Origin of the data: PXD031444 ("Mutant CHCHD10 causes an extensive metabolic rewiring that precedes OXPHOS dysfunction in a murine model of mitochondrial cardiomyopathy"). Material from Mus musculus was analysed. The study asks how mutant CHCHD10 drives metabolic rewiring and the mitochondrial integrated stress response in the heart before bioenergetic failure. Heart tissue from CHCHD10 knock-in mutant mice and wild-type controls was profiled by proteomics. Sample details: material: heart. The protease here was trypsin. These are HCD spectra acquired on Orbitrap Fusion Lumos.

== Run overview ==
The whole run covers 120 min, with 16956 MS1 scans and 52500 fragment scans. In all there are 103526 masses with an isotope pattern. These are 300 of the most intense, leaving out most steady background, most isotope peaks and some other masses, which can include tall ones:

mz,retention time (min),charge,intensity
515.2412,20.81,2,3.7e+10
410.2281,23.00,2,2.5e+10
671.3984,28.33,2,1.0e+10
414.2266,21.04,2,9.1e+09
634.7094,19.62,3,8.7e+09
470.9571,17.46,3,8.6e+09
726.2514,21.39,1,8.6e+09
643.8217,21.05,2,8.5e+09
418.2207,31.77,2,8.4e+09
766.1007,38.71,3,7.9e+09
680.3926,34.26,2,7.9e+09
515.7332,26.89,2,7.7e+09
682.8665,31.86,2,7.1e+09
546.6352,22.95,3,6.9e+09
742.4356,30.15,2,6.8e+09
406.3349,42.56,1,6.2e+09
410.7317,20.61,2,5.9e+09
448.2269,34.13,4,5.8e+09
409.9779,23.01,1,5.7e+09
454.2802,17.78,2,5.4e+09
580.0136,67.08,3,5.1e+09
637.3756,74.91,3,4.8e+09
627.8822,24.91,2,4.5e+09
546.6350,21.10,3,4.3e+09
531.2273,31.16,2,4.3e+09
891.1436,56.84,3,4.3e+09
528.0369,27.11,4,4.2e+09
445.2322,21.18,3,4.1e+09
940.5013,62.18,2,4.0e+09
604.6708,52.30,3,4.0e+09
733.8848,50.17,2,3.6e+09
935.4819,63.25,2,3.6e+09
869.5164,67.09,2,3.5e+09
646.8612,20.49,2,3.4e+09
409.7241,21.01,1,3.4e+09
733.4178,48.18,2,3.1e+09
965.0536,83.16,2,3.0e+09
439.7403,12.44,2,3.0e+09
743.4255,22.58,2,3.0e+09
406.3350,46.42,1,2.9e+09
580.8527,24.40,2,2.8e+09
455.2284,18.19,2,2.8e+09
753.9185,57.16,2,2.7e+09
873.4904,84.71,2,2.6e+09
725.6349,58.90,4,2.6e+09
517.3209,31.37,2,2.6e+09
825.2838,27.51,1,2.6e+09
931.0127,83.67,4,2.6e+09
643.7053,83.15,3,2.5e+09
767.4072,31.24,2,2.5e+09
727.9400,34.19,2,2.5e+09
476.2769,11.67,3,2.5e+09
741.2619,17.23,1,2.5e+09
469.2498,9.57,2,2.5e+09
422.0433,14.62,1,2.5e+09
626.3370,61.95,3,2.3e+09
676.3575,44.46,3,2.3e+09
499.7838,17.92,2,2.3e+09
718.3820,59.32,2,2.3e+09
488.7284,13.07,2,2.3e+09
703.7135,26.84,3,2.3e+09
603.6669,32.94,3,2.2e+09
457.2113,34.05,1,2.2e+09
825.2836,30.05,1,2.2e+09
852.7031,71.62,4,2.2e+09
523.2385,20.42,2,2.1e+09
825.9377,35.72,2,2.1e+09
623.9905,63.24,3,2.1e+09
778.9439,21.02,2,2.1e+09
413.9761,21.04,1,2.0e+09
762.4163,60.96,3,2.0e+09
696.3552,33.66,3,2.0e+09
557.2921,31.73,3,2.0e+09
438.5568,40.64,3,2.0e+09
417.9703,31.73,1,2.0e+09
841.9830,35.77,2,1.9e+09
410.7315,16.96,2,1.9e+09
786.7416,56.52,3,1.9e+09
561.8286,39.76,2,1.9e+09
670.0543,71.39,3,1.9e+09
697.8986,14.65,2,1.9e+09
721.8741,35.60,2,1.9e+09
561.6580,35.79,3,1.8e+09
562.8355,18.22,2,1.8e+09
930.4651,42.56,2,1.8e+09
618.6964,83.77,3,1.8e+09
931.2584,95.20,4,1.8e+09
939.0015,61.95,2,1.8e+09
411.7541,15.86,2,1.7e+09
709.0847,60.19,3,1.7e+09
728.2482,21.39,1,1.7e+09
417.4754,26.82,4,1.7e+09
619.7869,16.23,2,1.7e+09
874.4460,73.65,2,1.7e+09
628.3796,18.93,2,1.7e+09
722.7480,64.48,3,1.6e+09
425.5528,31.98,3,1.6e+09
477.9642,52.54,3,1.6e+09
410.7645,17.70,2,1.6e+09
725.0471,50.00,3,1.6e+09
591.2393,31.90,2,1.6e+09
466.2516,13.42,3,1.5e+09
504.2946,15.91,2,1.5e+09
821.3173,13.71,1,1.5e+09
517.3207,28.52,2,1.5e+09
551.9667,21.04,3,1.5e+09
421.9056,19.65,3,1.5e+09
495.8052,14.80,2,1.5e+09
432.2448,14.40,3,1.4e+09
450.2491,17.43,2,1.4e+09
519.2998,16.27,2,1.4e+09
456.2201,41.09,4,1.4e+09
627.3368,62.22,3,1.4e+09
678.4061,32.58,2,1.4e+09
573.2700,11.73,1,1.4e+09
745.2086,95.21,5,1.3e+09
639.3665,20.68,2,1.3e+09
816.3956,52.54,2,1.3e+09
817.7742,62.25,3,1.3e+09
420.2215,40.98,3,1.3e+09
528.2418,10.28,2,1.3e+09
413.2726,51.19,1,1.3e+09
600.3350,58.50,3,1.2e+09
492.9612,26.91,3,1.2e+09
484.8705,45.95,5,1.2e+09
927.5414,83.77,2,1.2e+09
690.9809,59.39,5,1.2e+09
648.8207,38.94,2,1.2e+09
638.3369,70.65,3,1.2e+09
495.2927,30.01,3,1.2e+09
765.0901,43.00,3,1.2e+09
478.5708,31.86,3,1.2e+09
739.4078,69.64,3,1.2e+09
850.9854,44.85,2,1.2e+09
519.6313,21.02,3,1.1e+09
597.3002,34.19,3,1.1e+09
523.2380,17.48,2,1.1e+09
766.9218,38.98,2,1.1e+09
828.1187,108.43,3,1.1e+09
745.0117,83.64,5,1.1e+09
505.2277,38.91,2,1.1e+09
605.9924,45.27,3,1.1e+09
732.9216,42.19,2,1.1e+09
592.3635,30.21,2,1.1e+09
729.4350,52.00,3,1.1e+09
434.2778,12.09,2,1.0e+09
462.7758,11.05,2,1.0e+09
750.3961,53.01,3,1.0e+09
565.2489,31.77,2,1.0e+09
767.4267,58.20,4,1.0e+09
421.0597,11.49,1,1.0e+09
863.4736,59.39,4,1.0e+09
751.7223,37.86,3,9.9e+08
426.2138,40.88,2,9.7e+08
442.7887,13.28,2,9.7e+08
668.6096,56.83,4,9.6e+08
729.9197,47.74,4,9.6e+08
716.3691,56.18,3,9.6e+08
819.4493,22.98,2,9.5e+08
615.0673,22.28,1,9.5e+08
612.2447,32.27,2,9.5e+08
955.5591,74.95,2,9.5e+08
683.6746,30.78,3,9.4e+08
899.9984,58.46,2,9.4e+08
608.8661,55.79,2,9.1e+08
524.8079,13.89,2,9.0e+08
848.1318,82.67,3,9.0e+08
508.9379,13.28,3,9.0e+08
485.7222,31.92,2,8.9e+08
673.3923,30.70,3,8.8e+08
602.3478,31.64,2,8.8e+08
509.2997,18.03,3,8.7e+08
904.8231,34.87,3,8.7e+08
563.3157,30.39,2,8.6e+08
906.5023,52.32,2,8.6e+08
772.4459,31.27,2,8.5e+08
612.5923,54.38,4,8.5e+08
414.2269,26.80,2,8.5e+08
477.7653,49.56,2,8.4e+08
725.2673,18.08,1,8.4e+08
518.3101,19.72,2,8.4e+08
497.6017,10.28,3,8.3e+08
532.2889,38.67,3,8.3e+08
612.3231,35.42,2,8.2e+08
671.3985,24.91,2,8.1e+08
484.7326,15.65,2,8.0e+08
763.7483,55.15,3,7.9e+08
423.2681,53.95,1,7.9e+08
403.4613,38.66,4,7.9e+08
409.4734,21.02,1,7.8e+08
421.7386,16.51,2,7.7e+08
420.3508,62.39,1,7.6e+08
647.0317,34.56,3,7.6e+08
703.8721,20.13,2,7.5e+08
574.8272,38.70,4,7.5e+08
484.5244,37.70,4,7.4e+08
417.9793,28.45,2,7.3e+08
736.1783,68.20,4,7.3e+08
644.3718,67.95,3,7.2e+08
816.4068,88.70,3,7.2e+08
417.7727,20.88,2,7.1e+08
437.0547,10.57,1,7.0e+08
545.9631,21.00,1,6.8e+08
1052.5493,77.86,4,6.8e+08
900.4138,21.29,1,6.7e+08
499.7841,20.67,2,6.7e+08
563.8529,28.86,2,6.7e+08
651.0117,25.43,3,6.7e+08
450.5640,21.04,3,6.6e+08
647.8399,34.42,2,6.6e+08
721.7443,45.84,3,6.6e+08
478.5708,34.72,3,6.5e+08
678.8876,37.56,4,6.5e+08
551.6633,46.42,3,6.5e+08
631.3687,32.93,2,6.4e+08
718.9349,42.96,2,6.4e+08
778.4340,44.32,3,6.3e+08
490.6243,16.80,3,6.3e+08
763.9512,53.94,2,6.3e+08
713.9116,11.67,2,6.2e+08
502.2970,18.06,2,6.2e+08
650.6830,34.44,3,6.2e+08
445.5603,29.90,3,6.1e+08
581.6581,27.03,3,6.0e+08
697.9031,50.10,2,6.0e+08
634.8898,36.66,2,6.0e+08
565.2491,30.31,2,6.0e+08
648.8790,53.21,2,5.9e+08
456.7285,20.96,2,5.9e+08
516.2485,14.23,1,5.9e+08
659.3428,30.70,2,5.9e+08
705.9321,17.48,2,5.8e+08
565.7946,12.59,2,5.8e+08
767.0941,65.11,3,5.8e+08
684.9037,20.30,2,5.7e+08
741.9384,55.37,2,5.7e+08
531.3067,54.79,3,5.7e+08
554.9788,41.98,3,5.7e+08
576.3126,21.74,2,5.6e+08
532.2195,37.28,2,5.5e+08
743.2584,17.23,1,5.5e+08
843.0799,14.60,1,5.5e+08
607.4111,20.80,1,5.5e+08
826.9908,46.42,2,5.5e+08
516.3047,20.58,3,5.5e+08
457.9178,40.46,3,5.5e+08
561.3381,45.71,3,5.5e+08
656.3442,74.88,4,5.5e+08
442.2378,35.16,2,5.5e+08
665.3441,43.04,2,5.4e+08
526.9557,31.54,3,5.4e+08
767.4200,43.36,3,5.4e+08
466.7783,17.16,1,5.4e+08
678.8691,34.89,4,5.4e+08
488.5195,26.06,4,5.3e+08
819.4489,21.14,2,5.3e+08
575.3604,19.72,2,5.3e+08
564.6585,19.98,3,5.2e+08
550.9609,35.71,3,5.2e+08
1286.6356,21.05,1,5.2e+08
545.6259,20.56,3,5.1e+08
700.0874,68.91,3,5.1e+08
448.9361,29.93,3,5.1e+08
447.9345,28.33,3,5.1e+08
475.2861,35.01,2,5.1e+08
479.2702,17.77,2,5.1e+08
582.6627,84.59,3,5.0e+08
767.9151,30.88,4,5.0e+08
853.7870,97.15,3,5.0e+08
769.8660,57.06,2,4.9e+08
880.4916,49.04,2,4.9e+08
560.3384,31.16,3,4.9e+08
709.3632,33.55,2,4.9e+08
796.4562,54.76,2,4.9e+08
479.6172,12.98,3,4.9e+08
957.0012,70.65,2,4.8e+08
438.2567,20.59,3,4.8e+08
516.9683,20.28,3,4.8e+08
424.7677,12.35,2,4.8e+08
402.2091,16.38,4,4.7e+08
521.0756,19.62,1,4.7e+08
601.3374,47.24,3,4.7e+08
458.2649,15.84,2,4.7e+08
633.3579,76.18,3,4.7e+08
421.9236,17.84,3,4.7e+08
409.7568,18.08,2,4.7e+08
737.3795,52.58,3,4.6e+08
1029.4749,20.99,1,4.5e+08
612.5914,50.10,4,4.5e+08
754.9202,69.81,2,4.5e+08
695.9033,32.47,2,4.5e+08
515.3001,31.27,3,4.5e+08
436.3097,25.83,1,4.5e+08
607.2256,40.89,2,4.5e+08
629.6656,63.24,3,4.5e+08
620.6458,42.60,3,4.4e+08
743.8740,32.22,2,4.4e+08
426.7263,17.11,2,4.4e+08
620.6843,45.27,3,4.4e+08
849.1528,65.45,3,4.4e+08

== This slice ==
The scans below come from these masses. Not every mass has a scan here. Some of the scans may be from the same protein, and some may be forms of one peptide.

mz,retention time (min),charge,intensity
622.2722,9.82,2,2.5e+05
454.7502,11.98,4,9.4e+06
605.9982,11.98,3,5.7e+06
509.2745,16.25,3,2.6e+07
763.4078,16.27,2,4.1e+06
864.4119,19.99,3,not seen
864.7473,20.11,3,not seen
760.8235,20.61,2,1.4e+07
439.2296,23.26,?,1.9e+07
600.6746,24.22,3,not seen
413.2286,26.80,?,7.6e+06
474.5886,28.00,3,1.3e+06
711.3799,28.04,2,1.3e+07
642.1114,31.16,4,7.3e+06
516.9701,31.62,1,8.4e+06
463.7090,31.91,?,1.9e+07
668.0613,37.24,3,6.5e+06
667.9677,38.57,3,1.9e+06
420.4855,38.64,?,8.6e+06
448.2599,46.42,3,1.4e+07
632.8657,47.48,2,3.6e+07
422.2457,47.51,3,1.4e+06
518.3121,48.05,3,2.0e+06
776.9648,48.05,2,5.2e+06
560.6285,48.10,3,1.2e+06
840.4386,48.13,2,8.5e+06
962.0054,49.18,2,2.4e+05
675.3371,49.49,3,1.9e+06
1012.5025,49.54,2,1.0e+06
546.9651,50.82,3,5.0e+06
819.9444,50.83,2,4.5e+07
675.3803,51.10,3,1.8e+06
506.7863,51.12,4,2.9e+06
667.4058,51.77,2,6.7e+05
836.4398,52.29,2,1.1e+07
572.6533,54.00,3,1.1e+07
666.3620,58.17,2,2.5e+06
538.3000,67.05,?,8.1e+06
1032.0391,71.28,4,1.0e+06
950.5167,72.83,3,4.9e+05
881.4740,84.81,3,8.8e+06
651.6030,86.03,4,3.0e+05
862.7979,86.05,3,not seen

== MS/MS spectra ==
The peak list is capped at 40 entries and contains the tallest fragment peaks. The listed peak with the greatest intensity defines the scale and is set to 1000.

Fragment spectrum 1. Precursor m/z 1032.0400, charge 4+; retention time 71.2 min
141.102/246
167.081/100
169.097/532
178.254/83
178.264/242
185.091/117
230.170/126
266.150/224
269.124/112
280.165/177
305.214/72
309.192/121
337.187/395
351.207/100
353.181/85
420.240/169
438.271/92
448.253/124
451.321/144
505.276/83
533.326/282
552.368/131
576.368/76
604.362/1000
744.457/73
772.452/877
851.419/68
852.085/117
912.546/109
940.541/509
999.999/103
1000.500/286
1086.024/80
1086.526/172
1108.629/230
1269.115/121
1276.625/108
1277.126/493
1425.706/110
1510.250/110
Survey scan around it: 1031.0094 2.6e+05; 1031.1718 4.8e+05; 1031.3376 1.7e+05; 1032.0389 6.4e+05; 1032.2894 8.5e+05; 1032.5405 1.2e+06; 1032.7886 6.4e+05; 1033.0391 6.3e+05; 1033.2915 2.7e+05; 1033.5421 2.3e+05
Putative IDs:
- (tmtpro)-DLAPAPAPAPAPSLPGNLGDGTLSC(cam)RPEC(cam)SGELTK(tmtpro) (90%)
Protein: Microtubule-associated protein 1A (Map1a, Q9QYR6)
Fragment matches: int(AP-CO) at 141.102, int(PS-H2O) at 167.081, int(AP) at 169.097, int(PS) at 185.091, int(PAP) at 266.150, int(PGN) at 269.124, whole tag at 305.214, int(APAP) at 337.187, int(PAPS) at 353.181, b1 at 420.240, y1 at 451.321, int(PAPAPA) at 505.276, b2 at 533.326, y2 at 552.368, a3 at 576.368, b3 at 604.362, a5 at 744.457, b5 at 772.452, y21^3 at 851.419, a7 at 912.546, b7 at 940.541, y15^2 at 999.999, y17^2 at 1086.024, y17^2+i at 1086.526, b9 at 1108.629, y21^2 at 1276.625

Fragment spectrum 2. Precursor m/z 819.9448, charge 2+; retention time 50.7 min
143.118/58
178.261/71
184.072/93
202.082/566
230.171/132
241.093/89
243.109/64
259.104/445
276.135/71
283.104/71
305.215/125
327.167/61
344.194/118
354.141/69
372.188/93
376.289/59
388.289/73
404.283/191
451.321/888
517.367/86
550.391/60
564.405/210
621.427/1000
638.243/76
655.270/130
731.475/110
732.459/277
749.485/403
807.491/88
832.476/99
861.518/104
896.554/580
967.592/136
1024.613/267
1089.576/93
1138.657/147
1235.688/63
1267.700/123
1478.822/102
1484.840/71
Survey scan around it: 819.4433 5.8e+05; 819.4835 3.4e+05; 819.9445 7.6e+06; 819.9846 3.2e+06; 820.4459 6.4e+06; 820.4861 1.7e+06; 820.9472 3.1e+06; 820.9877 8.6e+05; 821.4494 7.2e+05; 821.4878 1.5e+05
Putative IDs:
- NSGIENGAFQGLK(tmtpro) (99%)
Protein: Decorin (Dcn, P28654)
Fragment matches: b2-H2O at 184.072, b2 at 202.082, b3-H2O at 241.093, int(NGA) at 243.109, b3 at 259.104, int(FQ) at 276.135, whole tag at 305.215, a4 at 344.194, b4 at 372.188, y1 at 451.321, y2 at 564.405, y3 at 621.427, b7-NH3 at 655.270, y4-H2O at 731.475, y4-NH3 at 732.459, y4 at 749.485, y5 at 896.554, y6 at 967.592, y7 at 1024.613, y8 at 1138.657, y9 at 1267.700

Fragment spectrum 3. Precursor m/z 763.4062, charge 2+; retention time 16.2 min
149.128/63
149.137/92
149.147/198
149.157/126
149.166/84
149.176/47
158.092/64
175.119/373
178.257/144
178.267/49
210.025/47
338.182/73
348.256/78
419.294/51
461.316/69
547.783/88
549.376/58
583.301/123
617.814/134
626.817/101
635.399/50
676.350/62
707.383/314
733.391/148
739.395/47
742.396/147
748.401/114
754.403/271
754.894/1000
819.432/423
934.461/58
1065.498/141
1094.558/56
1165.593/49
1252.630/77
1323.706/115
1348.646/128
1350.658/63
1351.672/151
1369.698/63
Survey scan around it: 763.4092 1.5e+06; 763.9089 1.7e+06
Putative IDs:
- (tmtpro)-RMDASASAASVR (99%)
Protein: Aflatoxin B1 aldehyde reductase member 2 (Akr7a2, Q8CG76)
Fragment matches: y1-NH3 at 158.092, y1 at 175.119, b1 at 461.316, b8^2 at 547.783, b9^2 at 583.301, b10-H2O^2 at 617.814, b10^2 at 626.817, b11^2 at 676.350, b3 at 707.383, y8 at 748.401, prec-H2O^2 at 754.403, prec-NH3^2 at 754.894, y9 at 819.432, y10 at 934.461, y11 at 1065.498, b8 at 1094.558, b9 at 1165.593, b10 at 1252.630

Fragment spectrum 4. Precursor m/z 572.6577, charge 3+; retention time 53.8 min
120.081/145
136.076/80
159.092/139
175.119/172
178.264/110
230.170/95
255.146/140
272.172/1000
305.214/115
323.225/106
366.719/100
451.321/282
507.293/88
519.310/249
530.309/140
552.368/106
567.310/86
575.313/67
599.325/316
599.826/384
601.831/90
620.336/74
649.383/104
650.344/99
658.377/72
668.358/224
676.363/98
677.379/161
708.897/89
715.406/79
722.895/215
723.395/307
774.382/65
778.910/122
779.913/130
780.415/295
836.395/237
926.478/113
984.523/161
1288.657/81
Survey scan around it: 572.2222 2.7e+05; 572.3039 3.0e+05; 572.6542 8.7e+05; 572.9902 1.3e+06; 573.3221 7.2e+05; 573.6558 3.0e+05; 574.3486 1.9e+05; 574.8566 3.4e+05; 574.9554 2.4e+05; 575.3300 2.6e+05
Putative IDs: not identified

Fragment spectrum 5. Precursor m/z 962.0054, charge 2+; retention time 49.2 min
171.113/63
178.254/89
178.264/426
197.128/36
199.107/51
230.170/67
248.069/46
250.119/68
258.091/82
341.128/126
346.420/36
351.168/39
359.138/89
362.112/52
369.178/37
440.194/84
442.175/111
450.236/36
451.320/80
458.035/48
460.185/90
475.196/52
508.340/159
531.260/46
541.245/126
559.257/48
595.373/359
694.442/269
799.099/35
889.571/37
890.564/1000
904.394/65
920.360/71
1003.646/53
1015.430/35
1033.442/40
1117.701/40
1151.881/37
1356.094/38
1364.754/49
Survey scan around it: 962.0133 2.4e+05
Putative IDs:
- TPC(cam)TVSC(cam)NIPVVSGK(tmtpro) (99%)
Protein: Fibrinogen beta chain (Fgb, Q8K0E8)
Fragment matches: a2 at 171.113, int(PV) at 197.128, b2 at 199.107, int(SC(cam)) at 248.069, int(PC(cam)) at 258.091, b3-H2O at 341.128, b3 at 359.138, int(SC(cam)N) at 362.112, b4-H2O at 442.175, y1 at 451.320, b4 at 460.185, int(SC(cam)NI) at 475.196, y2 at 508.340, a5 at 531.260, b5-H2O at 541.245, b5 at 559.257, y3 at 595.373, y4 at 694.442, y6 at 890.564, b8 at 920.360, y7 at 1003.646, b9-H2O at 1015.430, b9 at 1033.442, y10 at 1364.754

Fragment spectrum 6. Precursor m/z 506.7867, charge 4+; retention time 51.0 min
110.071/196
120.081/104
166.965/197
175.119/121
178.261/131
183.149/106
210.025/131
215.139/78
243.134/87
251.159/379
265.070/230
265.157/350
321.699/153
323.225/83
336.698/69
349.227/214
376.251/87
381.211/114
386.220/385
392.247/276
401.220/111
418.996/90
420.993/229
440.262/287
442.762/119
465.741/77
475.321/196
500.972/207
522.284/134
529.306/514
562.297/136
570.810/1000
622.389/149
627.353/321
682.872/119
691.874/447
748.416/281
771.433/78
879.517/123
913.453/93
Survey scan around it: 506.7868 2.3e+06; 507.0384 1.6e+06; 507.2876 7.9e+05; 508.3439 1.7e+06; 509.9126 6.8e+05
Putative IDs:
- (tmtpro)-SHLELPLEENLNRR (99%)
Protein: Coiled-coil domain-containing protein 124 (Ccdc124, Q9D8X2)
Fragment matches: imm(H) at 110.071, y1 at 175.119, int(LE-CO) at 215.139, int(LE) at 243.134, b2^2 at 265.157, b3^2 at 321.699, y5^2 at 336.698, b4^2 at 386.220, b1 at 392.247, y6^2 at 401.220, b5^2 at 442.762, y7^2 at 465.741, y8^2 at 522.284, b2 at 529.306, y9-NH3^2 at 562.297, y9^2 at 570.810, y10^2 at 627.353, y11-H2O^2 at 682.872, y11^2 at 691.874, y12^2 at 748.416, b4 at 771.433, y7-NH3 at 913.453

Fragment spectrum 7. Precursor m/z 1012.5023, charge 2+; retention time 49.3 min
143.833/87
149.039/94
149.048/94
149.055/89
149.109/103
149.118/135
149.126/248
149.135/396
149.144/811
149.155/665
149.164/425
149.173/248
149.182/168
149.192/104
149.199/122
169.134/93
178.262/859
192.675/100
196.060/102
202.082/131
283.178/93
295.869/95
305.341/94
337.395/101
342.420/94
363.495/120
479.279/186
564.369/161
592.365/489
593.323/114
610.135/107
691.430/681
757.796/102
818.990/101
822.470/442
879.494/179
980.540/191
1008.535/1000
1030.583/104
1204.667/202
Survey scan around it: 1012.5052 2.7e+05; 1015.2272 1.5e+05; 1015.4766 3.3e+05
Putative IDs:
- (tmtpro)-SSIVMGEPVSQSSNSNP (90%)
Protein: Polyribonucleotide nucleotidyltransferase 1, mitochondrial (Pnpt1, Q8K1R3)
Fragment matches: b2 at 479.279, a3 at 564.369, b3 at 592.365, b4 at 691.430, b5 at 822.470, b6 at 879.494, a7 at 980.540, b7 at 1008.535, b9 at 1204.667

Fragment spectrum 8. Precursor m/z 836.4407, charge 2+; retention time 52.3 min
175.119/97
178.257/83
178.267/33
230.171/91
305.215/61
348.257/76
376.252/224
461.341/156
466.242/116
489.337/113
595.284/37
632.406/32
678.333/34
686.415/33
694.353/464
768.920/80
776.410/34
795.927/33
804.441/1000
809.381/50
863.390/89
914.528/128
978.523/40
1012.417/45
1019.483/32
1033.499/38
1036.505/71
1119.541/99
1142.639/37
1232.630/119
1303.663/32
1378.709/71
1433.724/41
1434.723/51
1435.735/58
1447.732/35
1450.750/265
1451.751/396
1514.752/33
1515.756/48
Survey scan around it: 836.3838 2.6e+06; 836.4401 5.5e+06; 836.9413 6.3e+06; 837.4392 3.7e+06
Putative IDs:
- (tmtpro)-AIM(ox)NLDVEQYR (99%)
Protein: Glycerol-3-phosphate dehydrogenase, mitochondrial (Gpd2, Q64521)
Fragment matches: y1 at 175.119, whole tag at 305.215, a1 at 348.257, b1 at 376.252, a2 at 461.341, y3 at 466.242, b2 at 489.337, y4 at 595.284, b4-CH4SO at 686.415, y5 at 694.353, prec-CH4SO^2 at 804.441, y6 at 809.381, b6-CH4SO at 914.528, b6 at 978.523, y8-NH3 at 1019.483, y8 at 1036.505, y9-CH4SO at 1119.541, b8-CH4SO at 1142.639, y10-CH4SO at 1232.630

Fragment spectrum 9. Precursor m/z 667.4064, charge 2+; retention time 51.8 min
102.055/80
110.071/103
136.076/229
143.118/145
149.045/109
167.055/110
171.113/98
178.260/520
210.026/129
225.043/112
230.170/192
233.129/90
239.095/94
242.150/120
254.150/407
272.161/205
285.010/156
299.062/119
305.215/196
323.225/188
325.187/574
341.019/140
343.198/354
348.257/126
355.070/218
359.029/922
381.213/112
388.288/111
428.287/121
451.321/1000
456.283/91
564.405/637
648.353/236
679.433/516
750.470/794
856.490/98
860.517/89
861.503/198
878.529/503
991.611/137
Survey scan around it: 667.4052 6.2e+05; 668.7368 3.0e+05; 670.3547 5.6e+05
Putative IDs:
- GITALQADIK(tmtpro) (99%)
Protein: Polyribonucleotide nucleotidyltransferase 1, mitochondrial (Pnpt1, Q8K1R3)
Fragment matches: a2 at 143.118, b2 at 171.113, int(LQ) at 242.150, b3-H2O at 254.150, b3 at 272.161, whole tag at 305.215, b4-H2O at 325.187, b4 at 343.198, a5 at 428.287, y1 at 451.321, b5 at 456.283, y2 at 564.405, y3 at 679.433, y4 at 750.470, y5-H2O at 860.517, y5-NH3 at 861.503, y5 at 878.529, y6 at 991.611

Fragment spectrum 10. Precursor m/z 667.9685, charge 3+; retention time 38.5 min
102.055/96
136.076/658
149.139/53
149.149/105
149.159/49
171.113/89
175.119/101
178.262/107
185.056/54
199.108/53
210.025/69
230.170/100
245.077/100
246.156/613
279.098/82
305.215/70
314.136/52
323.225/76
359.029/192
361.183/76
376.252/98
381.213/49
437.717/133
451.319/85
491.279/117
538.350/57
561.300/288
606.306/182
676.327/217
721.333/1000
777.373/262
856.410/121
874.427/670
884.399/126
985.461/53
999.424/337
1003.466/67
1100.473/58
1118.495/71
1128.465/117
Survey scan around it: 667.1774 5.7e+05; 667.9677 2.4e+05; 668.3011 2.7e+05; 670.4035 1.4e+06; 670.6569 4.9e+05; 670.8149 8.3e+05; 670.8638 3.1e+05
Putative IDs:
- (tmtpro)-ADDDYDEPTDSLDAR (99%)
Protein: Fibrinogen beta chain (Fgb, Q8K0E8)
Fragment matches: imm(E) at 102.055, imm(Y) at 136.076, int(PT-CO) at 171.113, y1 at 175.119, int(PT) at 199.108, int(DE) at 245.077, y2 at 246.156, int(DY) at 279.098, whole tag at 305.215, int(PTD) at 314.136, y3 at 361.183, b1 at 376.252, y8^2 at 437.717, b2 at 491.279, y5 at 561.300, b3 at 606.306, y6 at 676.327, b4 at 721.333, y7 at 777.373, y8-H2O at 856.410, y8 at 874.427, b5 at 884.399, y9-H2O at 985.461, b6 at 999.424, y9 at 1003.466, a7 at 1100.473, y10 at 1118.495, b7 at 1128.465

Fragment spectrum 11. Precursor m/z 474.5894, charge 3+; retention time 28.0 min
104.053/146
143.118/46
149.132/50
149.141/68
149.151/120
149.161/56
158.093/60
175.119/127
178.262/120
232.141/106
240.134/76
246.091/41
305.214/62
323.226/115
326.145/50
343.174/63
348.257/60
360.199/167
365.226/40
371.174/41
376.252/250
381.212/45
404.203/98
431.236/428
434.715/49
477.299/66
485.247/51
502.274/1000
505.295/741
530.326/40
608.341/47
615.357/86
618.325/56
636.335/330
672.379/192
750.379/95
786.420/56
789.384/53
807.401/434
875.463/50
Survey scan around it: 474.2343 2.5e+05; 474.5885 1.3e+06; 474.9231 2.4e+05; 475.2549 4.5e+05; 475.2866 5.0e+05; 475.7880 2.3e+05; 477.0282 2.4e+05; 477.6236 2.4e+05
Putative IDs:
- (tmtpro)-AEMNGLAAQGR (99%)
Protein: Fructose-bisphosphate aldolase C (Aldoc, P05063)
Fragment matches: imm(M) at 104.053, y1-NH3 at 158.093, y1 at 175.119, y2 at 232.141, int(MN) at 246.091, whole tag at 305.214, y3-NH3 at 343.174, a1 at 348.257, y3 at 360.199, b1 at 376.252, y4 at 431.236, a2 at 477.299, y5-NH3 at 485.247, y5 at 502.274, b2 at 505.295, a3 at 608.341, y6 at 615.357, b3-H2O at 618.325, b3 at 636.335, y7 at 672.379, b4 at 750.379, y8 at 786.420, b5-H2O at 789.384, b5 at 807.401

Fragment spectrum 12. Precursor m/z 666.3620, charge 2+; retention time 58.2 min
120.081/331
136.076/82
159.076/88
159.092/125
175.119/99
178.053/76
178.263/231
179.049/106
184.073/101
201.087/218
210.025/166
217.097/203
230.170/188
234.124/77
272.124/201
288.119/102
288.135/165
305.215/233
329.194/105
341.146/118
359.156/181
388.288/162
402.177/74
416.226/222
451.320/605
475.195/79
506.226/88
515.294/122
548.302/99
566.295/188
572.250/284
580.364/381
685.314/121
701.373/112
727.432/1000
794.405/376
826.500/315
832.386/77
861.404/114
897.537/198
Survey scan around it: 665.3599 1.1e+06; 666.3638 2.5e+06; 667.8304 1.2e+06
Putative IDs:
- FSAEAVFEK(tmtpro) (99%)
Protein: Exopolyphosphatase PRUNE1 (Prune1, Q8BIW1)
Fragment matches: imm(F) at 120.081, int(SA) at 159.076, int(AE) at 201.087, b2-H2O at 217.097, int(AEA) at 272.124, int(SAE) at 288.119, b3-H2O at 288.135, whole tag at 305.215, int(SAEA) at 359.156, y1 at 451.320, b5 at 506.226, y2 at 580.364, y3 at 727.432, y4 at 826.500, y5 at 897.537

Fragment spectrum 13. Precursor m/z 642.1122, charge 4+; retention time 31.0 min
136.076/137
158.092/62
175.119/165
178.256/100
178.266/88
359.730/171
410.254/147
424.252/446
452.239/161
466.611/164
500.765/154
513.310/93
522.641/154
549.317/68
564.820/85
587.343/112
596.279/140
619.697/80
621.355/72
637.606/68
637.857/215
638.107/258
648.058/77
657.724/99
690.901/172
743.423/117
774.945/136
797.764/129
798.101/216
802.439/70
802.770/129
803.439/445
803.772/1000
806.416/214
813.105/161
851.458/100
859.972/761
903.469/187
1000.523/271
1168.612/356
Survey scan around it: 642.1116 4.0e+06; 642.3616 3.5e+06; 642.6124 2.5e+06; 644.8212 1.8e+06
Putative IDs:
- RK(tmtpro)EEPPSLRPAPPPISGGGYR (99%)
Protein: Fibrinogen beta chain (Fgb, Q8K0E8)
Fragment matches: imm(Y) at 136.076, y1-NH3 at 158.092, y1 at 175.119, b3^2 at 359.730, b4^2 at 424.252, y9^2 at 452.239, b9^3 at 466.611, y10^2 at 500.765, b11^3 at 522.641, b7^2 at 564.820, b13^3 at 587.343, y6 at 596.279, b14^3 at 619.697, prec-H2O^4 at 637.606, prec-NH3^4 at 637.857, prec-NH3^4+i at 638.107, b9-NH3^2 at 690.901, b19^3 at 743.423, b11-NH3^2 at 774.945, y16-H2O^2 at 802.439, y20^3 at 803.772, y8 at 806.416, y17-NH3^2 at 851.458, y17^2 at 859.972, y9 at 903.469, y10 at 1000.523, y12 at 1168.612

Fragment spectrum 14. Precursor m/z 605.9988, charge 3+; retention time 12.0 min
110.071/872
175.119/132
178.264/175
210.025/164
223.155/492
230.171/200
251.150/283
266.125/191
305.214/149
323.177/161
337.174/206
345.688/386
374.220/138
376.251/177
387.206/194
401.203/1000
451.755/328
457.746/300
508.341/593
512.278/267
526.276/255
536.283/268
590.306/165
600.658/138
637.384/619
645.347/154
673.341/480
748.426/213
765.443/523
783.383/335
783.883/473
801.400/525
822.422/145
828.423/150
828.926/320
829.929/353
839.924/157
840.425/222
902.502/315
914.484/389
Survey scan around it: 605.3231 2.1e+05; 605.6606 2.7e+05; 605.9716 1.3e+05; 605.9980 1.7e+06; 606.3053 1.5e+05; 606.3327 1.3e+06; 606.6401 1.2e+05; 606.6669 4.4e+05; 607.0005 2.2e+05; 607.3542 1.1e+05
Putative IDs:
- (tmtpro)-AC(cam)HQLHQEGK(tmtpro) (99%)
Protein: Aflatoxin B1 aldehyde reductase member 2 (Akr7a2, Q8CG76)
Fragment matches: imm(H) at 110.071, int(LH-CO) at 223.155, int(LH) at 251.150, int(HQ) at 266.125, whole tag at 305.214, b3^2 at 337.174, y4-H2O^2 at 374.220, b1 at 376.251, b4^2 at 401.203, y5^2 at 451.755, b5^2 at 457.746, y2 at 508.341, b6^2 at 526.276, b2 at 536.283, b7^2 at 590.306, y3 at 637.384, a3 at 645.347, b3 at 673.341, y4 at 765.443, b4-H2O at 783.383, b4 at 801.400, y5 at 902.502, b5 at 914.484

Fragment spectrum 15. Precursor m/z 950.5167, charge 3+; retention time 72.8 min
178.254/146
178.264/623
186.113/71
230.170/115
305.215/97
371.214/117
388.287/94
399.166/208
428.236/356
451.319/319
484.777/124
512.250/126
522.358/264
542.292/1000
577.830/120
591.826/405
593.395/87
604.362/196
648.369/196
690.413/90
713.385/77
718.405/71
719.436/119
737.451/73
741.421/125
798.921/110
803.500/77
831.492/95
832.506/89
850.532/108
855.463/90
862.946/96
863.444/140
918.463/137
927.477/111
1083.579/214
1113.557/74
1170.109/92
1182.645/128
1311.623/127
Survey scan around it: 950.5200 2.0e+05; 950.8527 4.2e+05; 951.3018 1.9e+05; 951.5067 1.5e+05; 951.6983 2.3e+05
Putative IDs:
- (tmtpro)-LGEHNIDVLEGNEQFINTAK(tmtpro) (75%)
Fragment matches: whole tag at 305.215, b4^2 at 371.214, b5^2 at 428.236, y1 at 451.319, b6^2 at 484.777, y2 at 522.358, b7^2 at 542.292, b8^2 at 591.826, b3 at 604.362, b9^2 at 648.369, y10^2 at 713.385, y4-H2O at 719.436, y4 at 737.451, b4 at 741.421, y5 at 850.532, b5 at 855.463, b13^2 at 862.946, b13^2+i at 863.444, b14-NH3^2 at 918.463, b7 at 1083.579, b8 at 1182.645

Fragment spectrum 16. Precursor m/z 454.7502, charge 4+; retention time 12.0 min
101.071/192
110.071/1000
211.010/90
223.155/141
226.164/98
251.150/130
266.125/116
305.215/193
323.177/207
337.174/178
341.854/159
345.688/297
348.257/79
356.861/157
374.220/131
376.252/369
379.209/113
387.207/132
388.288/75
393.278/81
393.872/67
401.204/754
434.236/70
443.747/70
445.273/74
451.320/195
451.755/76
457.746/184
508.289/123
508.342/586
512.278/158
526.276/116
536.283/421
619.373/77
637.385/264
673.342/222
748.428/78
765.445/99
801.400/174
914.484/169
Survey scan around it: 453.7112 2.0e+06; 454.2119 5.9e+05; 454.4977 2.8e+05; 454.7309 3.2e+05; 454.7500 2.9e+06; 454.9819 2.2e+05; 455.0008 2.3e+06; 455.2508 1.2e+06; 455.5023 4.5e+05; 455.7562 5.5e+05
The same neutral mass as scan 14, at another charge and at about the same time. The peaks in common include that scan's b4^2, b5, b5^2, b6^2, y2, y3, y4 and y5^2.
Putative IDs:
- (tmtpro)-AC(cam)HQLHQEGK(tmtpro) (99%)
Protein: Aflatoxin B1 aldehyde reductase member 2 (Akr7a2, Q8CG76)
Fragment matches: imm(Q) at 101.071, imm(H) at 110.071, int(LH-CO) at 223.155, y1^2 at 226.164, int(LH) at 251.150, int(HQ) at 266.125, whole tag at 305.215, b3^2 at 337.174, a1 at 348.257, y4-H2O^2 at 374.220, b1 at 376.252, int(HQL) at 379.209, b7^3 at 393.872, b4^2 at 401.204, y1 at 451.320, y5^2 at 451.755, b5^2 at 457.746, y2 at 508.342, b6^2 at 526.276, b2 at 536.283, y3-H2O at 619.373, y3 at 637.385, b3 at 673.342, y4 at 765.445, b4 at 801.400, b5 at 914.484

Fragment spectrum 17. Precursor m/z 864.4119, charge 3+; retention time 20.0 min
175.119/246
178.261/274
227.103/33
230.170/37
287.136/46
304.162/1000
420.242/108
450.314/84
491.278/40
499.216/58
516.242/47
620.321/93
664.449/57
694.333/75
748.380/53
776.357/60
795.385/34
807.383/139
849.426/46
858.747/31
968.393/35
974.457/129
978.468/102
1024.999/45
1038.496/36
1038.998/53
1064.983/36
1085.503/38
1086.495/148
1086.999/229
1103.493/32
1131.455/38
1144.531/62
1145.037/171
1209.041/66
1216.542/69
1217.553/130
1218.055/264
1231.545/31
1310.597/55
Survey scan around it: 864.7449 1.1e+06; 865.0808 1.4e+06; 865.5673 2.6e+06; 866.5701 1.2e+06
Putative IDs:
- (tmtpro)-DAEQTEPEQREPTPYPDER (99%)
Protein: Microtubule-associated protein 1A (Map1a, Q9QYR6)
Fragment matches: y1 at 175.119, int(EP) at 227.103, y2-NH3 at 287.136, y2 at 304.162, b1 at 420.242, b2 at 491.278, y4-NH3 at 499.216, y4 at 516.242, b3 at 620.321, y11^2 at 694.333, b4 at 748.380, y6 at 776.357, y13^2 at 807.383, b5 at 849.426, y8 at 974.457, b6 at 978.468, b15^2 at 1038.496, b15^2+i at 1038.998, y18^2 at 1086.495, y18^2+i at 1086.999, y9 at 1103.493, b17^2 at 1144.531

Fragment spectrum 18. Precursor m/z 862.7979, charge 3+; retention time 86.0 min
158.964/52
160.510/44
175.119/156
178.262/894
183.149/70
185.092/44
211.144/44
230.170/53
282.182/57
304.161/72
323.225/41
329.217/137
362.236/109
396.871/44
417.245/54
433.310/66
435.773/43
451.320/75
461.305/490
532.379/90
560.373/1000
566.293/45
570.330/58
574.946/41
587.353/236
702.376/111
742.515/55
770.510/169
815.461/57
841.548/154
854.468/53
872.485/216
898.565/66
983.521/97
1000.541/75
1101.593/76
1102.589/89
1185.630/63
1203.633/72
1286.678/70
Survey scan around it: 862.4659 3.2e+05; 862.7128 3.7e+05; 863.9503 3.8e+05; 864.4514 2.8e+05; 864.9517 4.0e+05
Putative IDs: unknown

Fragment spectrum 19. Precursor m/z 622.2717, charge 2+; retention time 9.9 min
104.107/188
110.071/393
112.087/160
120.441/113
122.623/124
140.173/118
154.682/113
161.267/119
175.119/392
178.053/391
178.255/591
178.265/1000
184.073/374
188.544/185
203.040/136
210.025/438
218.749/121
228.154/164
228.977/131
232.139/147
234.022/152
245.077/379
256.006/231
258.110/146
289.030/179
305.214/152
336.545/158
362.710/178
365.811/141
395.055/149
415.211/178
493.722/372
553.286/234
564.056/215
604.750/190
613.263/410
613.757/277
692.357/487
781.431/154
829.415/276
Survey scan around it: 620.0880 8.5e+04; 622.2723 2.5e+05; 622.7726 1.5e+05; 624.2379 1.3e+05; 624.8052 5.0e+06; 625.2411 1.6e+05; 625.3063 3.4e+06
Putative IDs: unidentified

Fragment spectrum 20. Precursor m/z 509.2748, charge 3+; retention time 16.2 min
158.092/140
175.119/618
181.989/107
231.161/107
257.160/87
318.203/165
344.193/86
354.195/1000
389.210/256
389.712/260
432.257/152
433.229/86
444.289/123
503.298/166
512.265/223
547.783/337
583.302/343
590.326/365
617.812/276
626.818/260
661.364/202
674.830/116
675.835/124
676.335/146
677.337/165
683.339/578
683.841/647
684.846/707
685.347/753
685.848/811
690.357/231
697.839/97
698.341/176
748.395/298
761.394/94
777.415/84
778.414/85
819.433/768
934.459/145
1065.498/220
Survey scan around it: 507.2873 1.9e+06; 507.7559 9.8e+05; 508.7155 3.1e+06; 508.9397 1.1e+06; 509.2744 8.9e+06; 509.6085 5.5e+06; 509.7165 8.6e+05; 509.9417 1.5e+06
The same neutral mass as scan 3, at another charge and at about the same time. Recurring here: scan 3's b8^2, b9^2, b10^2, y1, y8, y9, y10 and y11.
Putative IDs:
- (tmtpro)-RMDASASAASVR (99%)
Protein: Aflatoxin B1 aldehyde reductase member 2 (Akr7a2, Q8CG76)
Fragment matches: y1-NH3 at 158.092, y1 at 175.119, b1^2 at 231.161, y2-NH3 at 257.160, y3-NH3 at 344.193, b3^2 at 354.195, b4^2 at 389.712, y4 at 432.257, b5^2 at 433.229, y5 at 503.298, b7^2 at 512.265, b8^2 at 547.783, b9^2 at 583.302, y6 at 590.326, b10-H2O^2 at 617.812, b10^2 at 626.818, y7 at 661.364, b3-NH3 at 690.357, y8 at 748.395, b4-NH3 at 761.394, b4 at 778.414, y9 at 819.433, y10 at 934.459, y11 at 1065.498

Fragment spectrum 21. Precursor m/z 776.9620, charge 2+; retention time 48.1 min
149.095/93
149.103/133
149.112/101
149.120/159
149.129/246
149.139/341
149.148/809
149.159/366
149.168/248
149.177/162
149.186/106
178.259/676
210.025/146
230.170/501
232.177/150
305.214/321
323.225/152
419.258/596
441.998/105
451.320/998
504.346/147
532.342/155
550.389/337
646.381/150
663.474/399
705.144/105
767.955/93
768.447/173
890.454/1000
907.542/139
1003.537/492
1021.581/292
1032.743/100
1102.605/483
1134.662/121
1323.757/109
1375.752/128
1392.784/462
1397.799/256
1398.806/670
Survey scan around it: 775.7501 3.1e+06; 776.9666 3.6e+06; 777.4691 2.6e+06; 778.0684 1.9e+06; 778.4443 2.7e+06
Putative IDs:
- (tmtpro)-NINEDIVK(tmtpro) (99%)
Protein: Caveolin-3 (Cav3, P51637)
Fragment matches: whole tag at 305.214, b1 at 419.258, y1 at 451.320, a2 at 504.346, b2 at 532.342, y2 at 550.389, b3 at 646.381, y3 at 663.474, prec-H2O^2 at 767.955, prec-NH3^2 at 768.447, b5 at 890.454, y5 at 907.542, b6 at 1003.537, y6 at 1021.581, b7 at 1102.605, y7 at 1134.662

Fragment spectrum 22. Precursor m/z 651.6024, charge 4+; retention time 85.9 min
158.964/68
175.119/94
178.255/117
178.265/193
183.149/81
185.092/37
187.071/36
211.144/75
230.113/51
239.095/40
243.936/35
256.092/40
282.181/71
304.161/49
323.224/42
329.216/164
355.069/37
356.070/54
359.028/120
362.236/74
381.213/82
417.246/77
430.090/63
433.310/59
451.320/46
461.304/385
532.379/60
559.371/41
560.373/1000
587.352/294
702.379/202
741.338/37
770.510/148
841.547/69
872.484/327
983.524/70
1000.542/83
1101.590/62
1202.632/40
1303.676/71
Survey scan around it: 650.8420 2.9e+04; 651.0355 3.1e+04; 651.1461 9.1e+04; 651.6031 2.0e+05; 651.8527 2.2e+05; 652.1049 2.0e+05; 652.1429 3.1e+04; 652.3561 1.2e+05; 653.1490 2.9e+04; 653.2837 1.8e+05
Putative IDs:
- (tmtpro)-GVVPLAGTDGETTTQGLDGLLER (99%)
Protein: Fructose-bisphosphate aldolase C (Aldoc, P05063)
Fragment matches: y1 at 175.119, int(PL-CO) at 183.149, int(GE) at 187.071, int(PL) at 211.144, int(TQ) at 230.113, int(PLA) at 282.181, y2 at 304.161, b1 at 362.236, y3 at 417.246, a2 at 433.310, b2 at 461.304, a3 at 532.379, b3 at 560.373, y5 at 587.352, y6 at 702.379, b5 at 770.510, b6 at 841.547, y8 at 872.484, y9-NH3 at 983.524, y9 at 1000.542, y10 at 1101.590, y11 at 1202.632, y12 at 1303.676

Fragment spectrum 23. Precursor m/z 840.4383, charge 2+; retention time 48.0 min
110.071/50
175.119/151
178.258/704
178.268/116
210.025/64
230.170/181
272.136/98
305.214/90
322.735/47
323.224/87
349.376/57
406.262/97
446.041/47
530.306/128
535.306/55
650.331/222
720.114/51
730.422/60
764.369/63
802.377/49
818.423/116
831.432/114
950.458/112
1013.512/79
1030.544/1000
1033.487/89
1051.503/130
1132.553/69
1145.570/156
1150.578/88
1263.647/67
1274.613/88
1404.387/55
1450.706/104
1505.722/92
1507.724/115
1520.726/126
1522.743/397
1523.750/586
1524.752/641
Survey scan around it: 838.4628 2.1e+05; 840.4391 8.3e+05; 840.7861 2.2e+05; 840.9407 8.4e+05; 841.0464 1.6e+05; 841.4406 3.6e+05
Putative IDs:
- (tmtpro)-TEN(deam)GGWTVIQNR (99%)
Protein: Fibrinogen beta chain (Fgb, Q8K0E8)
Fragment matches: y1 at 175.119, y2-NH3 at 272.136, whole tag at 305.214, b1 at 406.262, y4 at 530.306, b2 at 535.306, b3 at 650.331, y6 at 730.422, b5 at 764.369, prec-H2O^2 at 831.432, b6 at 950.458, y9-NH3 at 1013.512, y9 at 1030.544, b7-H2O at 1033.487, b7 at 1051.503, b8-H2O at 1132.553, y10 at 1145.570, b8 at 1150.578, b9 at 1263.647, y11 at 1274.613

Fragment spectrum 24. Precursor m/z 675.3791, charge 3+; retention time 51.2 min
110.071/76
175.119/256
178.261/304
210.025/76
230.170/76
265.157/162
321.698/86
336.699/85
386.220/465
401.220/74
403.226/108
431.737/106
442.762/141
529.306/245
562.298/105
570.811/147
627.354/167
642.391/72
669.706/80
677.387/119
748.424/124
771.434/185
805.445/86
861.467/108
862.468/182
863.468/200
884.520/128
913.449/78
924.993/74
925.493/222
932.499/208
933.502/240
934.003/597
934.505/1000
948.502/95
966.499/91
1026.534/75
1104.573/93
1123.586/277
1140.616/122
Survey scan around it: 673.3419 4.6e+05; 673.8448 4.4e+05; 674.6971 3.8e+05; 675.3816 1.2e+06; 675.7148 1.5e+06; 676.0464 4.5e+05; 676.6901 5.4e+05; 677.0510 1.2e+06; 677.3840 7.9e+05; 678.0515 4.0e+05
The same neutral mass as scan 6, at another charge and at about the same time. Recurring here: scan 6's b4, b4^2, b5^2, y1, y5^2, y6^2, y9^2 and y10^2.
Putative IDs:
- (tmtpro)-SHLELPLEENLNRR (99%)
Protein: Coiled-coil domain-containing protein 124 (Ccdc124, Q9D8X2)
Fragment matches: imm(H) at 110.071, y1 at 175.119, b2^2 at 265.157, b3^2 at 321.698, y5^2 at 336.699, b4^2 at 386.220, y6^2 at 401.220, b5^2 at 442.762, b2 at 529.306, y9-NH3^2 at 562.298, y9^2 at 570.811, y10^2 at 627.354, b3 at 642.391, prec-NH3^3 at 669.706, b4 at 771.434, b5 at 884.520, y7-NH3 at 913.449, y8-NH3 at 1026.534, y9-NH3 at 1123.586, y9 at 1140.616

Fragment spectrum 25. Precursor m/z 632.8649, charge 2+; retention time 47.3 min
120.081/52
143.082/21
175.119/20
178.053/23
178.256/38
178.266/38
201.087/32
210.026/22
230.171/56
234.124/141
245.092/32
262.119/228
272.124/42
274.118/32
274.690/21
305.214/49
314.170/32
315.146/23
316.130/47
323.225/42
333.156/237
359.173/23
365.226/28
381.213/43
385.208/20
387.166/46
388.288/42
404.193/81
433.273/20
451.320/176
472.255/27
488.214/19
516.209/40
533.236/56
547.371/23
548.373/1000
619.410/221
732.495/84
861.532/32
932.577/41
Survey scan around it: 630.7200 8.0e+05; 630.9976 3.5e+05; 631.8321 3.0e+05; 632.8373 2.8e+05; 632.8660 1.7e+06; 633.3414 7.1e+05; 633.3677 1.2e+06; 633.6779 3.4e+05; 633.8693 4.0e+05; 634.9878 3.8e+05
Putative IDs:
- NFAAELAPK(tmtpro) (99%)
Protein: Dehydrogenase/reductase SDR family member 4 (Dhrs4, Q99LB2)
Fragment matches: imm(F) at 120.081, int(AA) at 143.082, int(AE) at 201.087, a2 at 234.124, b2-NH3 at 245.092, b2 at 262.119, int(AAE) at 272.124, whole tag at 305.214, int(AEL) at 314.170, b3-H2O at 315.146, b3-NH3 at 316.130, b3 at 333.156, int(AAEL) at 385.208, b4-NH3 at 387.166, b4 at 404.193, y1 at 451.320, b5-NH3 at 516.209, b5 at 533.236, y2 at 548.373, y3 at 619.410, y4 at 732.495, y5 at 861.532, y6 at 932.577

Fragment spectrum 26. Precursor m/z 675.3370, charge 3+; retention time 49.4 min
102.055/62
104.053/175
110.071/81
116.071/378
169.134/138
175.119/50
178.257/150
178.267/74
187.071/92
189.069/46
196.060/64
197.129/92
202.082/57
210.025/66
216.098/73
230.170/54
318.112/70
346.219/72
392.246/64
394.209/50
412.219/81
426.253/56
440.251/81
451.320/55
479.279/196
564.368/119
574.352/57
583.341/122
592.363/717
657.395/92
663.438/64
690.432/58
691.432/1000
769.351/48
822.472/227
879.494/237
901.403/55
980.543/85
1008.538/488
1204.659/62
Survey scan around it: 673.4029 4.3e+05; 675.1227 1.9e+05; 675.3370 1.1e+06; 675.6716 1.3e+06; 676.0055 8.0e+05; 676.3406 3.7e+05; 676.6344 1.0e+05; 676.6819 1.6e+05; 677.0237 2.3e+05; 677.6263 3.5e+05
Same neutral mass as scan 7, in a different charge state and at about the same time. Shared peaks include scan 7's b2, b3, b4, b5, b6, b7 and b9.
Putative IDs:
- (tmtpro)-SSIVMGEPVSQSSNSNP (99%)
Protein: Polyribonucleotide nucleotidyltransferase 1, mitochondrial (Pnpt1, Q8K1R3)
Fragment matches: imm(E) at 102.055, imm(M) at 104.053, y1 at 116.071, int(PV-CO) at 169.134, int(GE) at 187.071, int(MG) at 189.069, int(PV) at 197.129, int(SN) at 202.082, int(SQ) at 216.098, int(MGE) at 318.112, b1 at 392.246, int(PVSQ) at 412.219, b2 at 479.279, a3 at 564.368, b3-H2O at 574.352, b3 at 592.363, a4 at 663.438, b4 at 691.432, b5 at 822.472, b6 at 879.494, y9-H2O at 901.403, a7 at 980.543, b7 at 1008.538, b9 at 1204.659

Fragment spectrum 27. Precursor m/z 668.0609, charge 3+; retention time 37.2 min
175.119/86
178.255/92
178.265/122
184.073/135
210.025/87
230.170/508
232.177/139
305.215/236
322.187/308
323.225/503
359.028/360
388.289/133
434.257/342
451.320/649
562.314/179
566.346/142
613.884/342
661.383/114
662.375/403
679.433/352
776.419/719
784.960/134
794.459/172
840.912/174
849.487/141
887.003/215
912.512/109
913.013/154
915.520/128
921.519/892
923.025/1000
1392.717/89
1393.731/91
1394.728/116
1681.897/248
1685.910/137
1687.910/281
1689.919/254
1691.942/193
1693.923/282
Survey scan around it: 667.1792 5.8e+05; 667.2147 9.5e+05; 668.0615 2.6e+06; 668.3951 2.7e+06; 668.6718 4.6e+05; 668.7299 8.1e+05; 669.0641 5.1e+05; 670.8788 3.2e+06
Putative IDs:
- (tmtpro)-EQVDK(tmtpro)DLDK(tmtpro) (99%)
Protein: Exopolyphosphatase PRUNE1 (Prune1, Q8BIW1)
Fragment matches: whole tag at 305.215, b1 at 434.257, y1 at 451.320, b2 at 562.314, y2 at 566.346, y5^2 at 613.884, b3 at 661.383, b6^2 at 662.375, y3 at 679.433, b4 at 776.419, y8^2 at 784.960, y4 at 794.459

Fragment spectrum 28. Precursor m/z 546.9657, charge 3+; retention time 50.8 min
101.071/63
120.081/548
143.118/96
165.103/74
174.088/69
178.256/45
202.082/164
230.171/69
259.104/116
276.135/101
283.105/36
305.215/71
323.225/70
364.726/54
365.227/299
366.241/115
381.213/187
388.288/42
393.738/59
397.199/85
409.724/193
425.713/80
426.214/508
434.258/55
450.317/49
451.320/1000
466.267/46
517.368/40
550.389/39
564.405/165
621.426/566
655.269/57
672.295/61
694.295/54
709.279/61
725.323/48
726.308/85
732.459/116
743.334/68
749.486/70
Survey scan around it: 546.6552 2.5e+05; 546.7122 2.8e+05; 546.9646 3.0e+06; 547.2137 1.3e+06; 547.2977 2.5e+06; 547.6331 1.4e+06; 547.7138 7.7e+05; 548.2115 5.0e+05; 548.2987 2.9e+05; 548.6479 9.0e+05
The same neutral mass as scan 2, in a different charge state and at about the same time. The peaks in common include scan 2's b2, b3, y1, y2, y3 and y4.
Putative IDs:
- NSGIENGAFQGLK(tmtpro) (99%)
Protein: Decorin (Dcn, P28654)
Fragment matches: imm(Q) at 101.071, imm(F) at 120.081, a2 at 174.088, b2 at 202.082, b3 at 259.104, int(FQ) at 276.135, whole tag at 305.215, y1 at 451.320, y2 at 564.405, y3 at 621.426, b7-NH3 at 655.269, b7 at 672.295, b8-H2O at 725.323, b8-NH3 at 726.308, y4-NH3 at 732.459, b8 at 743.334, y4 at 749.486

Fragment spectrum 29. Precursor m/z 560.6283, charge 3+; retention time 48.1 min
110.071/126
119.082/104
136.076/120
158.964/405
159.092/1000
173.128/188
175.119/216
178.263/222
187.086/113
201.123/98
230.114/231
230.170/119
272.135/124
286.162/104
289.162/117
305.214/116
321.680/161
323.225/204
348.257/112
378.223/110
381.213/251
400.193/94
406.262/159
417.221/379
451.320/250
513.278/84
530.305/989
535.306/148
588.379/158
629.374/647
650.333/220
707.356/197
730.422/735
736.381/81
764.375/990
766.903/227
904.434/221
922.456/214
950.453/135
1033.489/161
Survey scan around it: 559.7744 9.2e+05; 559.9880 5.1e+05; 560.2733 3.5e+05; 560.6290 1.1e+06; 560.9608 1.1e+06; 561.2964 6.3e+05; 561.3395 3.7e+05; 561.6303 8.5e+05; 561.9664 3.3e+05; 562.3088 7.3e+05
Same neutral mass as scan 23, in a different charge state and at about the same time. Shared peaks include scan 23's b1, b2, b3, b5, b6, y1, y4 and y6.
Putative IDs:
- (tmtpro)-TEN(deam)GGWTVIQNR (99%)
Protein: Fibrinogen beta chain (Fgb, Q8K0E8)
Fragment matches: imm(W) at 159.092, int(TV-CO) at 173.128, y1 at 175.119, int(TV) at 201.123, y2-NH3 at 272.135, y2 at 289.162, whole tag at 305.214, y3-NH3 at 400.193, b1 at 406.262, y3 at 417.221, y4-NH3 at 513.278, y4 at 530.305, b2 at 535.306, y5 at 629.374, b3 at 650.333, b4 at 707.356, y6 at 730.422, a5 at 736.381, b5 at 764.375, a6 at 922.456, b6 at 950.453, b7-H2O at 1033.489

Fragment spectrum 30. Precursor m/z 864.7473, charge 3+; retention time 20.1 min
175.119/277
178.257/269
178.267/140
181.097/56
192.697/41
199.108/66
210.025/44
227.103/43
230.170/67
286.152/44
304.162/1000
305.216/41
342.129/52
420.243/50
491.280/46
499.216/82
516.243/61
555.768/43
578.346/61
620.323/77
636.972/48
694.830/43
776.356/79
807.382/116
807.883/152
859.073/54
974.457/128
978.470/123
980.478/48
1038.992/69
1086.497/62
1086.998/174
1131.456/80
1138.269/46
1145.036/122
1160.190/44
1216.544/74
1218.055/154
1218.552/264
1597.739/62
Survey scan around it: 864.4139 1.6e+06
Putative IDs:
- (tmtpro)-DAEQTEPEQREPTPYPDER via the M+1 peak (90%)
- (tmtpro)-DAEQTEPEQ(deam)REPTPYPDER (10%)
Either deamidation, or the instrument picked a heavier isotope.
Protein: Microtubule-associated protein 1A (Map1a, Q9QYR6)
Fragment matches, taking the likeliest candidate: y1 at 175.119, int(PT-H2O) at 181.097, int(PT) at 199.108, int(EP) at 227.103, y2-H2O at 286.152, y2 at 304.162, whole tag at 305.216, int(PDE) at 342.129, b1 at 420.243, b2 at 491.280, y4-NH3 at 499.216, y4 at 516.243, b3 at 620.323, y6 at 776.356, y13^2 at 807.382, y13^2+i at 807.883, y8 at 974.457, b6 at 978.470, y18^2 at 1086.497, y18^2+i at 1086.998

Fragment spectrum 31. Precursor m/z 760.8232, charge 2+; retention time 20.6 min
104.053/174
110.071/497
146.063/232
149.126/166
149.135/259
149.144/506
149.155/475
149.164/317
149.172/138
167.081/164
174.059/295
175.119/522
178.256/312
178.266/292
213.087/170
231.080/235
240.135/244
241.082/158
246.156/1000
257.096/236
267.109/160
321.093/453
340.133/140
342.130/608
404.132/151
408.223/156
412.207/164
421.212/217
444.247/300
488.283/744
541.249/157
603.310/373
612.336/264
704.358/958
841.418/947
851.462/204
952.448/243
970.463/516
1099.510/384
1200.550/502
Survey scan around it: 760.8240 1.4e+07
Putative IDs:
- (ac)-MM(ox)TEEHTDLEAR (95%)
Protein: Caveolin-3 (Cav3, P51637)
Fragment matches: imm(M) at 104.053, imm(H) at 110.071, a1 at 146.063, b1 at 174.059, y1 at 175.119, y2 at 246.156, b2-CH4SO at 257.096, int(EH) at 267.109, b2 at 321.093, b3-H2O at 404.132, y7-H2O^2 at 412.207, y7^2 at 421.212, y4 at 488.283, y9-H2O^2 at 541.249, y5 at 603.310, y6 at 704.358, y7 at 841.418, y8-H2O at 952.448, y8 at 970.463, y9 at 1099.510, y10 at 1200.550

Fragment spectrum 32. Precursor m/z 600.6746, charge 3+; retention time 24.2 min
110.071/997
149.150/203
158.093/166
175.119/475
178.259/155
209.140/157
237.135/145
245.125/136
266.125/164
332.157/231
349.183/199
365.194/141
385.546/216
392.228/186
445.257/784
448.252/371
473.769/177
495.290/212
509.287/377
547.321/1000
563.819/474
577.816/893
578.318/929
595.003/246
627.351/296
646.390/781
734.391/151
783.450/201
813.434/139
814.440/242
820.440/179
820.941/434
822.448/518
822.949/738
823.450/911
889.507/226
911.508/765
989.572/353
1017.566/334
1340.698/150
Putative IDs:
- (tmtpro)-RLAEDGAHVVVSSR (99%)
Protein: Dehydrogenase/reductase SDR family member 4 (Dhrs4, Q99LB2)
Fragment matches: imm(H) at 110.071, y1-NH3 at 158.093, y1 at 175.119, int(HV-CO) at 209.140, int(HV) at 237.135, y2-NH3 at 245.125, int(GAH) at 266.125, y3-NH3 at 332.157, y3 at 349.183, int(GAHV) at 365.194, y7^2 at 392.228, b5^2 at 445.257, y4 at 448.252, b6^2 at 473.769, b7^2 at 509.287, y5 at 547.321, b8^2 at 577.816, b8^2+i at 578.318, prec-NH3^3 at 595.003, b9^2 at 627.351, y6 at 646.390, y7 at 783.450, b5 at 889.507, y9 at 911.508, a7 at 989.572, b7 at 1017.566

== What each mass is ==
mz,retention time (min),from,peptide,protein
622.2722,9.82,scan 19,unassigned,-
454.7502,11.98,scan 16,(tmtpro)-AC(cam)HQLHQEGK(tmtpro),Akr7a2
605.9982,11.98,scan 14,(tmtpro)-AC(cam)HQLHQEGK(tmtpro),Akr7a2
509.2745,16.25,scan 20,(tmtpro)-RMDASASAASVR,Akr7a2
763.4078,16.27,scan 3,(tmtpro)-RMDASASAASVR,Akr7a2
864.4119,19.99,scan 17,(tmtpro)-DAEQTEPEQREPTPYPDER,Map1a
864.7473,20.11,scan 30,(tmtpro)-DAEQTEPEQREPTPYPDER via the M+1 peak,Map1a
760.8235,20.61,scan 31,(ac)-MM(ox)TEEHTDLEAR,Cav3
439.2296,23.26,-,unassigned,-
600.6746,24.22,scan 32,(tmtpro)-RLAEDGAHVVVSSR,Dhrs4
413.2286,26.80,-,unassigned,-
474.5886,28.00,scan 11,(tmtpro)-AEMNGLAAQGR,Aldoc
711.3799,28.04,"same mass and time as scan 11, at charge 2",(tmtpro)-AEMNGLAAQGR,Aldoc
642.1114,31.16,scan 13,RK(tmtpro)EEPPSLRPAPPPISGGGYR,Fgb
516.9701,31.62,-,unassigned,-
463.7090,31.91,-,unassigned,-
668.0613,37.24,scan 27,(tmtpro)-EQVDK(tmtpro)DLDK(tmtpro),Prune1
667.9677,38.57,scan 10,(tmtpro)-ADDDYDEPTDSLDAR,Fgb
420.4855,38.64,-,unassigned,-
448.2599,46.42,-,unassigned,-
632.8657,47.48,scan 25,NFAAELAPK(tmtpro),Dhrs4
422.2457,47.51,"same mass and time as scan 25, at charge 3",NFAAELAPK(tmtpro),Dhrs4
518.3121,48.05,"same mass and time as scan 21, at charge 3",(tmtpro)-NINEDIVK(tmtpro),Cav3
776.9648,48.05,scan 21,(tmtpro)-NINEDIVK(tmtpro),Cav3
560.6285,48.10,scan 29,(tmtpro)-TEN(deam)GGWTVIQNR,Fgb
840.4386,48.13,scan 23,(tmtpro)-TEN(deam)GGWTVIQNR,Fgb
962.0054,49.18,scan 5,TPC(cam)TVSC(cam)NIPVVSGK(tmtpro),Fgb
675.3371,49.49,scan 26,(tmtpro)-SSIVMGEPVSQSSNSNP,Pnpt1
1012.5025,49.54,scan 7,(tmtpro)-SSIVMGEPVSQSSNSNP,Pnpt1
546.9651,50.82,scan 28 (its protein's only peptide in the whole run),NSGIENGAFQGLK(tmtpro),Dcn (rests on one peptide)
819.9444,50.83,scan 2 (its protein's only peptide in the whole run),NSGIENGAFQGLK(tmtpro),Dcn (rests on one peptide)
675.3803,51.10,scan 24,(tmtpro)-SHLELPLEENLNRR,Ccdc124
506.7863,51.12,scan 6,(tmtpro)-SHLELPLEENLNRR,Ccdc124
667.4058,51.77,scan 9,GITALQADIK(tmtpro),Pnpt1
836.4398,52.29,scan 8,(tmtpro)-AIM(ox)NLDVEQYR,Gpd2
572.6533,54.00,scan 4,unassigned,-
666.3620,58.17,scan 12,FSAEAVFEK(tmtpro),Prune1
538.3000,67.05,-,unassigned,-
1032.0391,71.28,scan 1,(tmtpro)-DLAPAPAPAPAPSLPGNLGDGTLSC(cam)RPEC(cam)SGELTK(tmtpro),Map1a
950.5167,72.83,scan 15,(tmtpro)-LGEHNIDVLEGNEQFINTAK(tmtpro) (uncertain),-
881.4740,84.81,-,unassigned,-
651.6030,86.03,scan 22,(tmtpro)-GVVPLAGTDGETTTQGLDGLLER,Aldoc
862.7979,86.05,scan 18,unassigned,-

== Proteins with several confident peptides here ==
- Scans 1, 17 and 30: 2 peptides of Microtubule-associated protein 1A (Map1a, Q9QYR6). These scans cover residues 1916-1934 and 2289-2323 of its 2776 residues.
- Scans 3, 14, 16 and 20: 2 peptides of Aflatoxin B1 aldehyde reductase member 2 (Akr7a2, Q8CG76). These scans cover residues 58-69 and 163-172 of its 367 residues.
- Scans 5, 10, 13, 23 and 29: 4 peptides of Fibrinogen beta chain (Fgb, Q8K0E8). These scans cover residues 20-34, 42-62, 215-229 and 264-275 of its 481 residues.
- Scans 7, 9 and 26: 2 peptides of Polyribonucleotide nucleotidyltransferase 1, mitochondrial (Pnpt1, Q8K1R3). These scans cover residues 553-562 and 767-783 of its 783 residues.
- Scans 11 and 22: 2 peptides of Fructose-bisphosphate aldolase C (Aldoc, P05063). These scans cover residues 112-134 and 332-342 of its 363 residues.
- Scans 12 and 27: 2 peptides of Exopolyphosphatase PRUNE1 (Prune1, Q8BIW1). These scans cover residues 382-390 and 429-437 of its 454 residues.
- Scans 21 and 31: 2 peptides of Caveolin-3 (Cav3, P51637). These scans cover residues 1-12 and 31-38 of its 151 residues.
- Scans 25 and 32: 2 peptides of Dehydrogenase/reductase SDR family member 4 (Dhrs4, Q99LB2). These scans cover residues 52-65 and 196-204 of its 279 residues.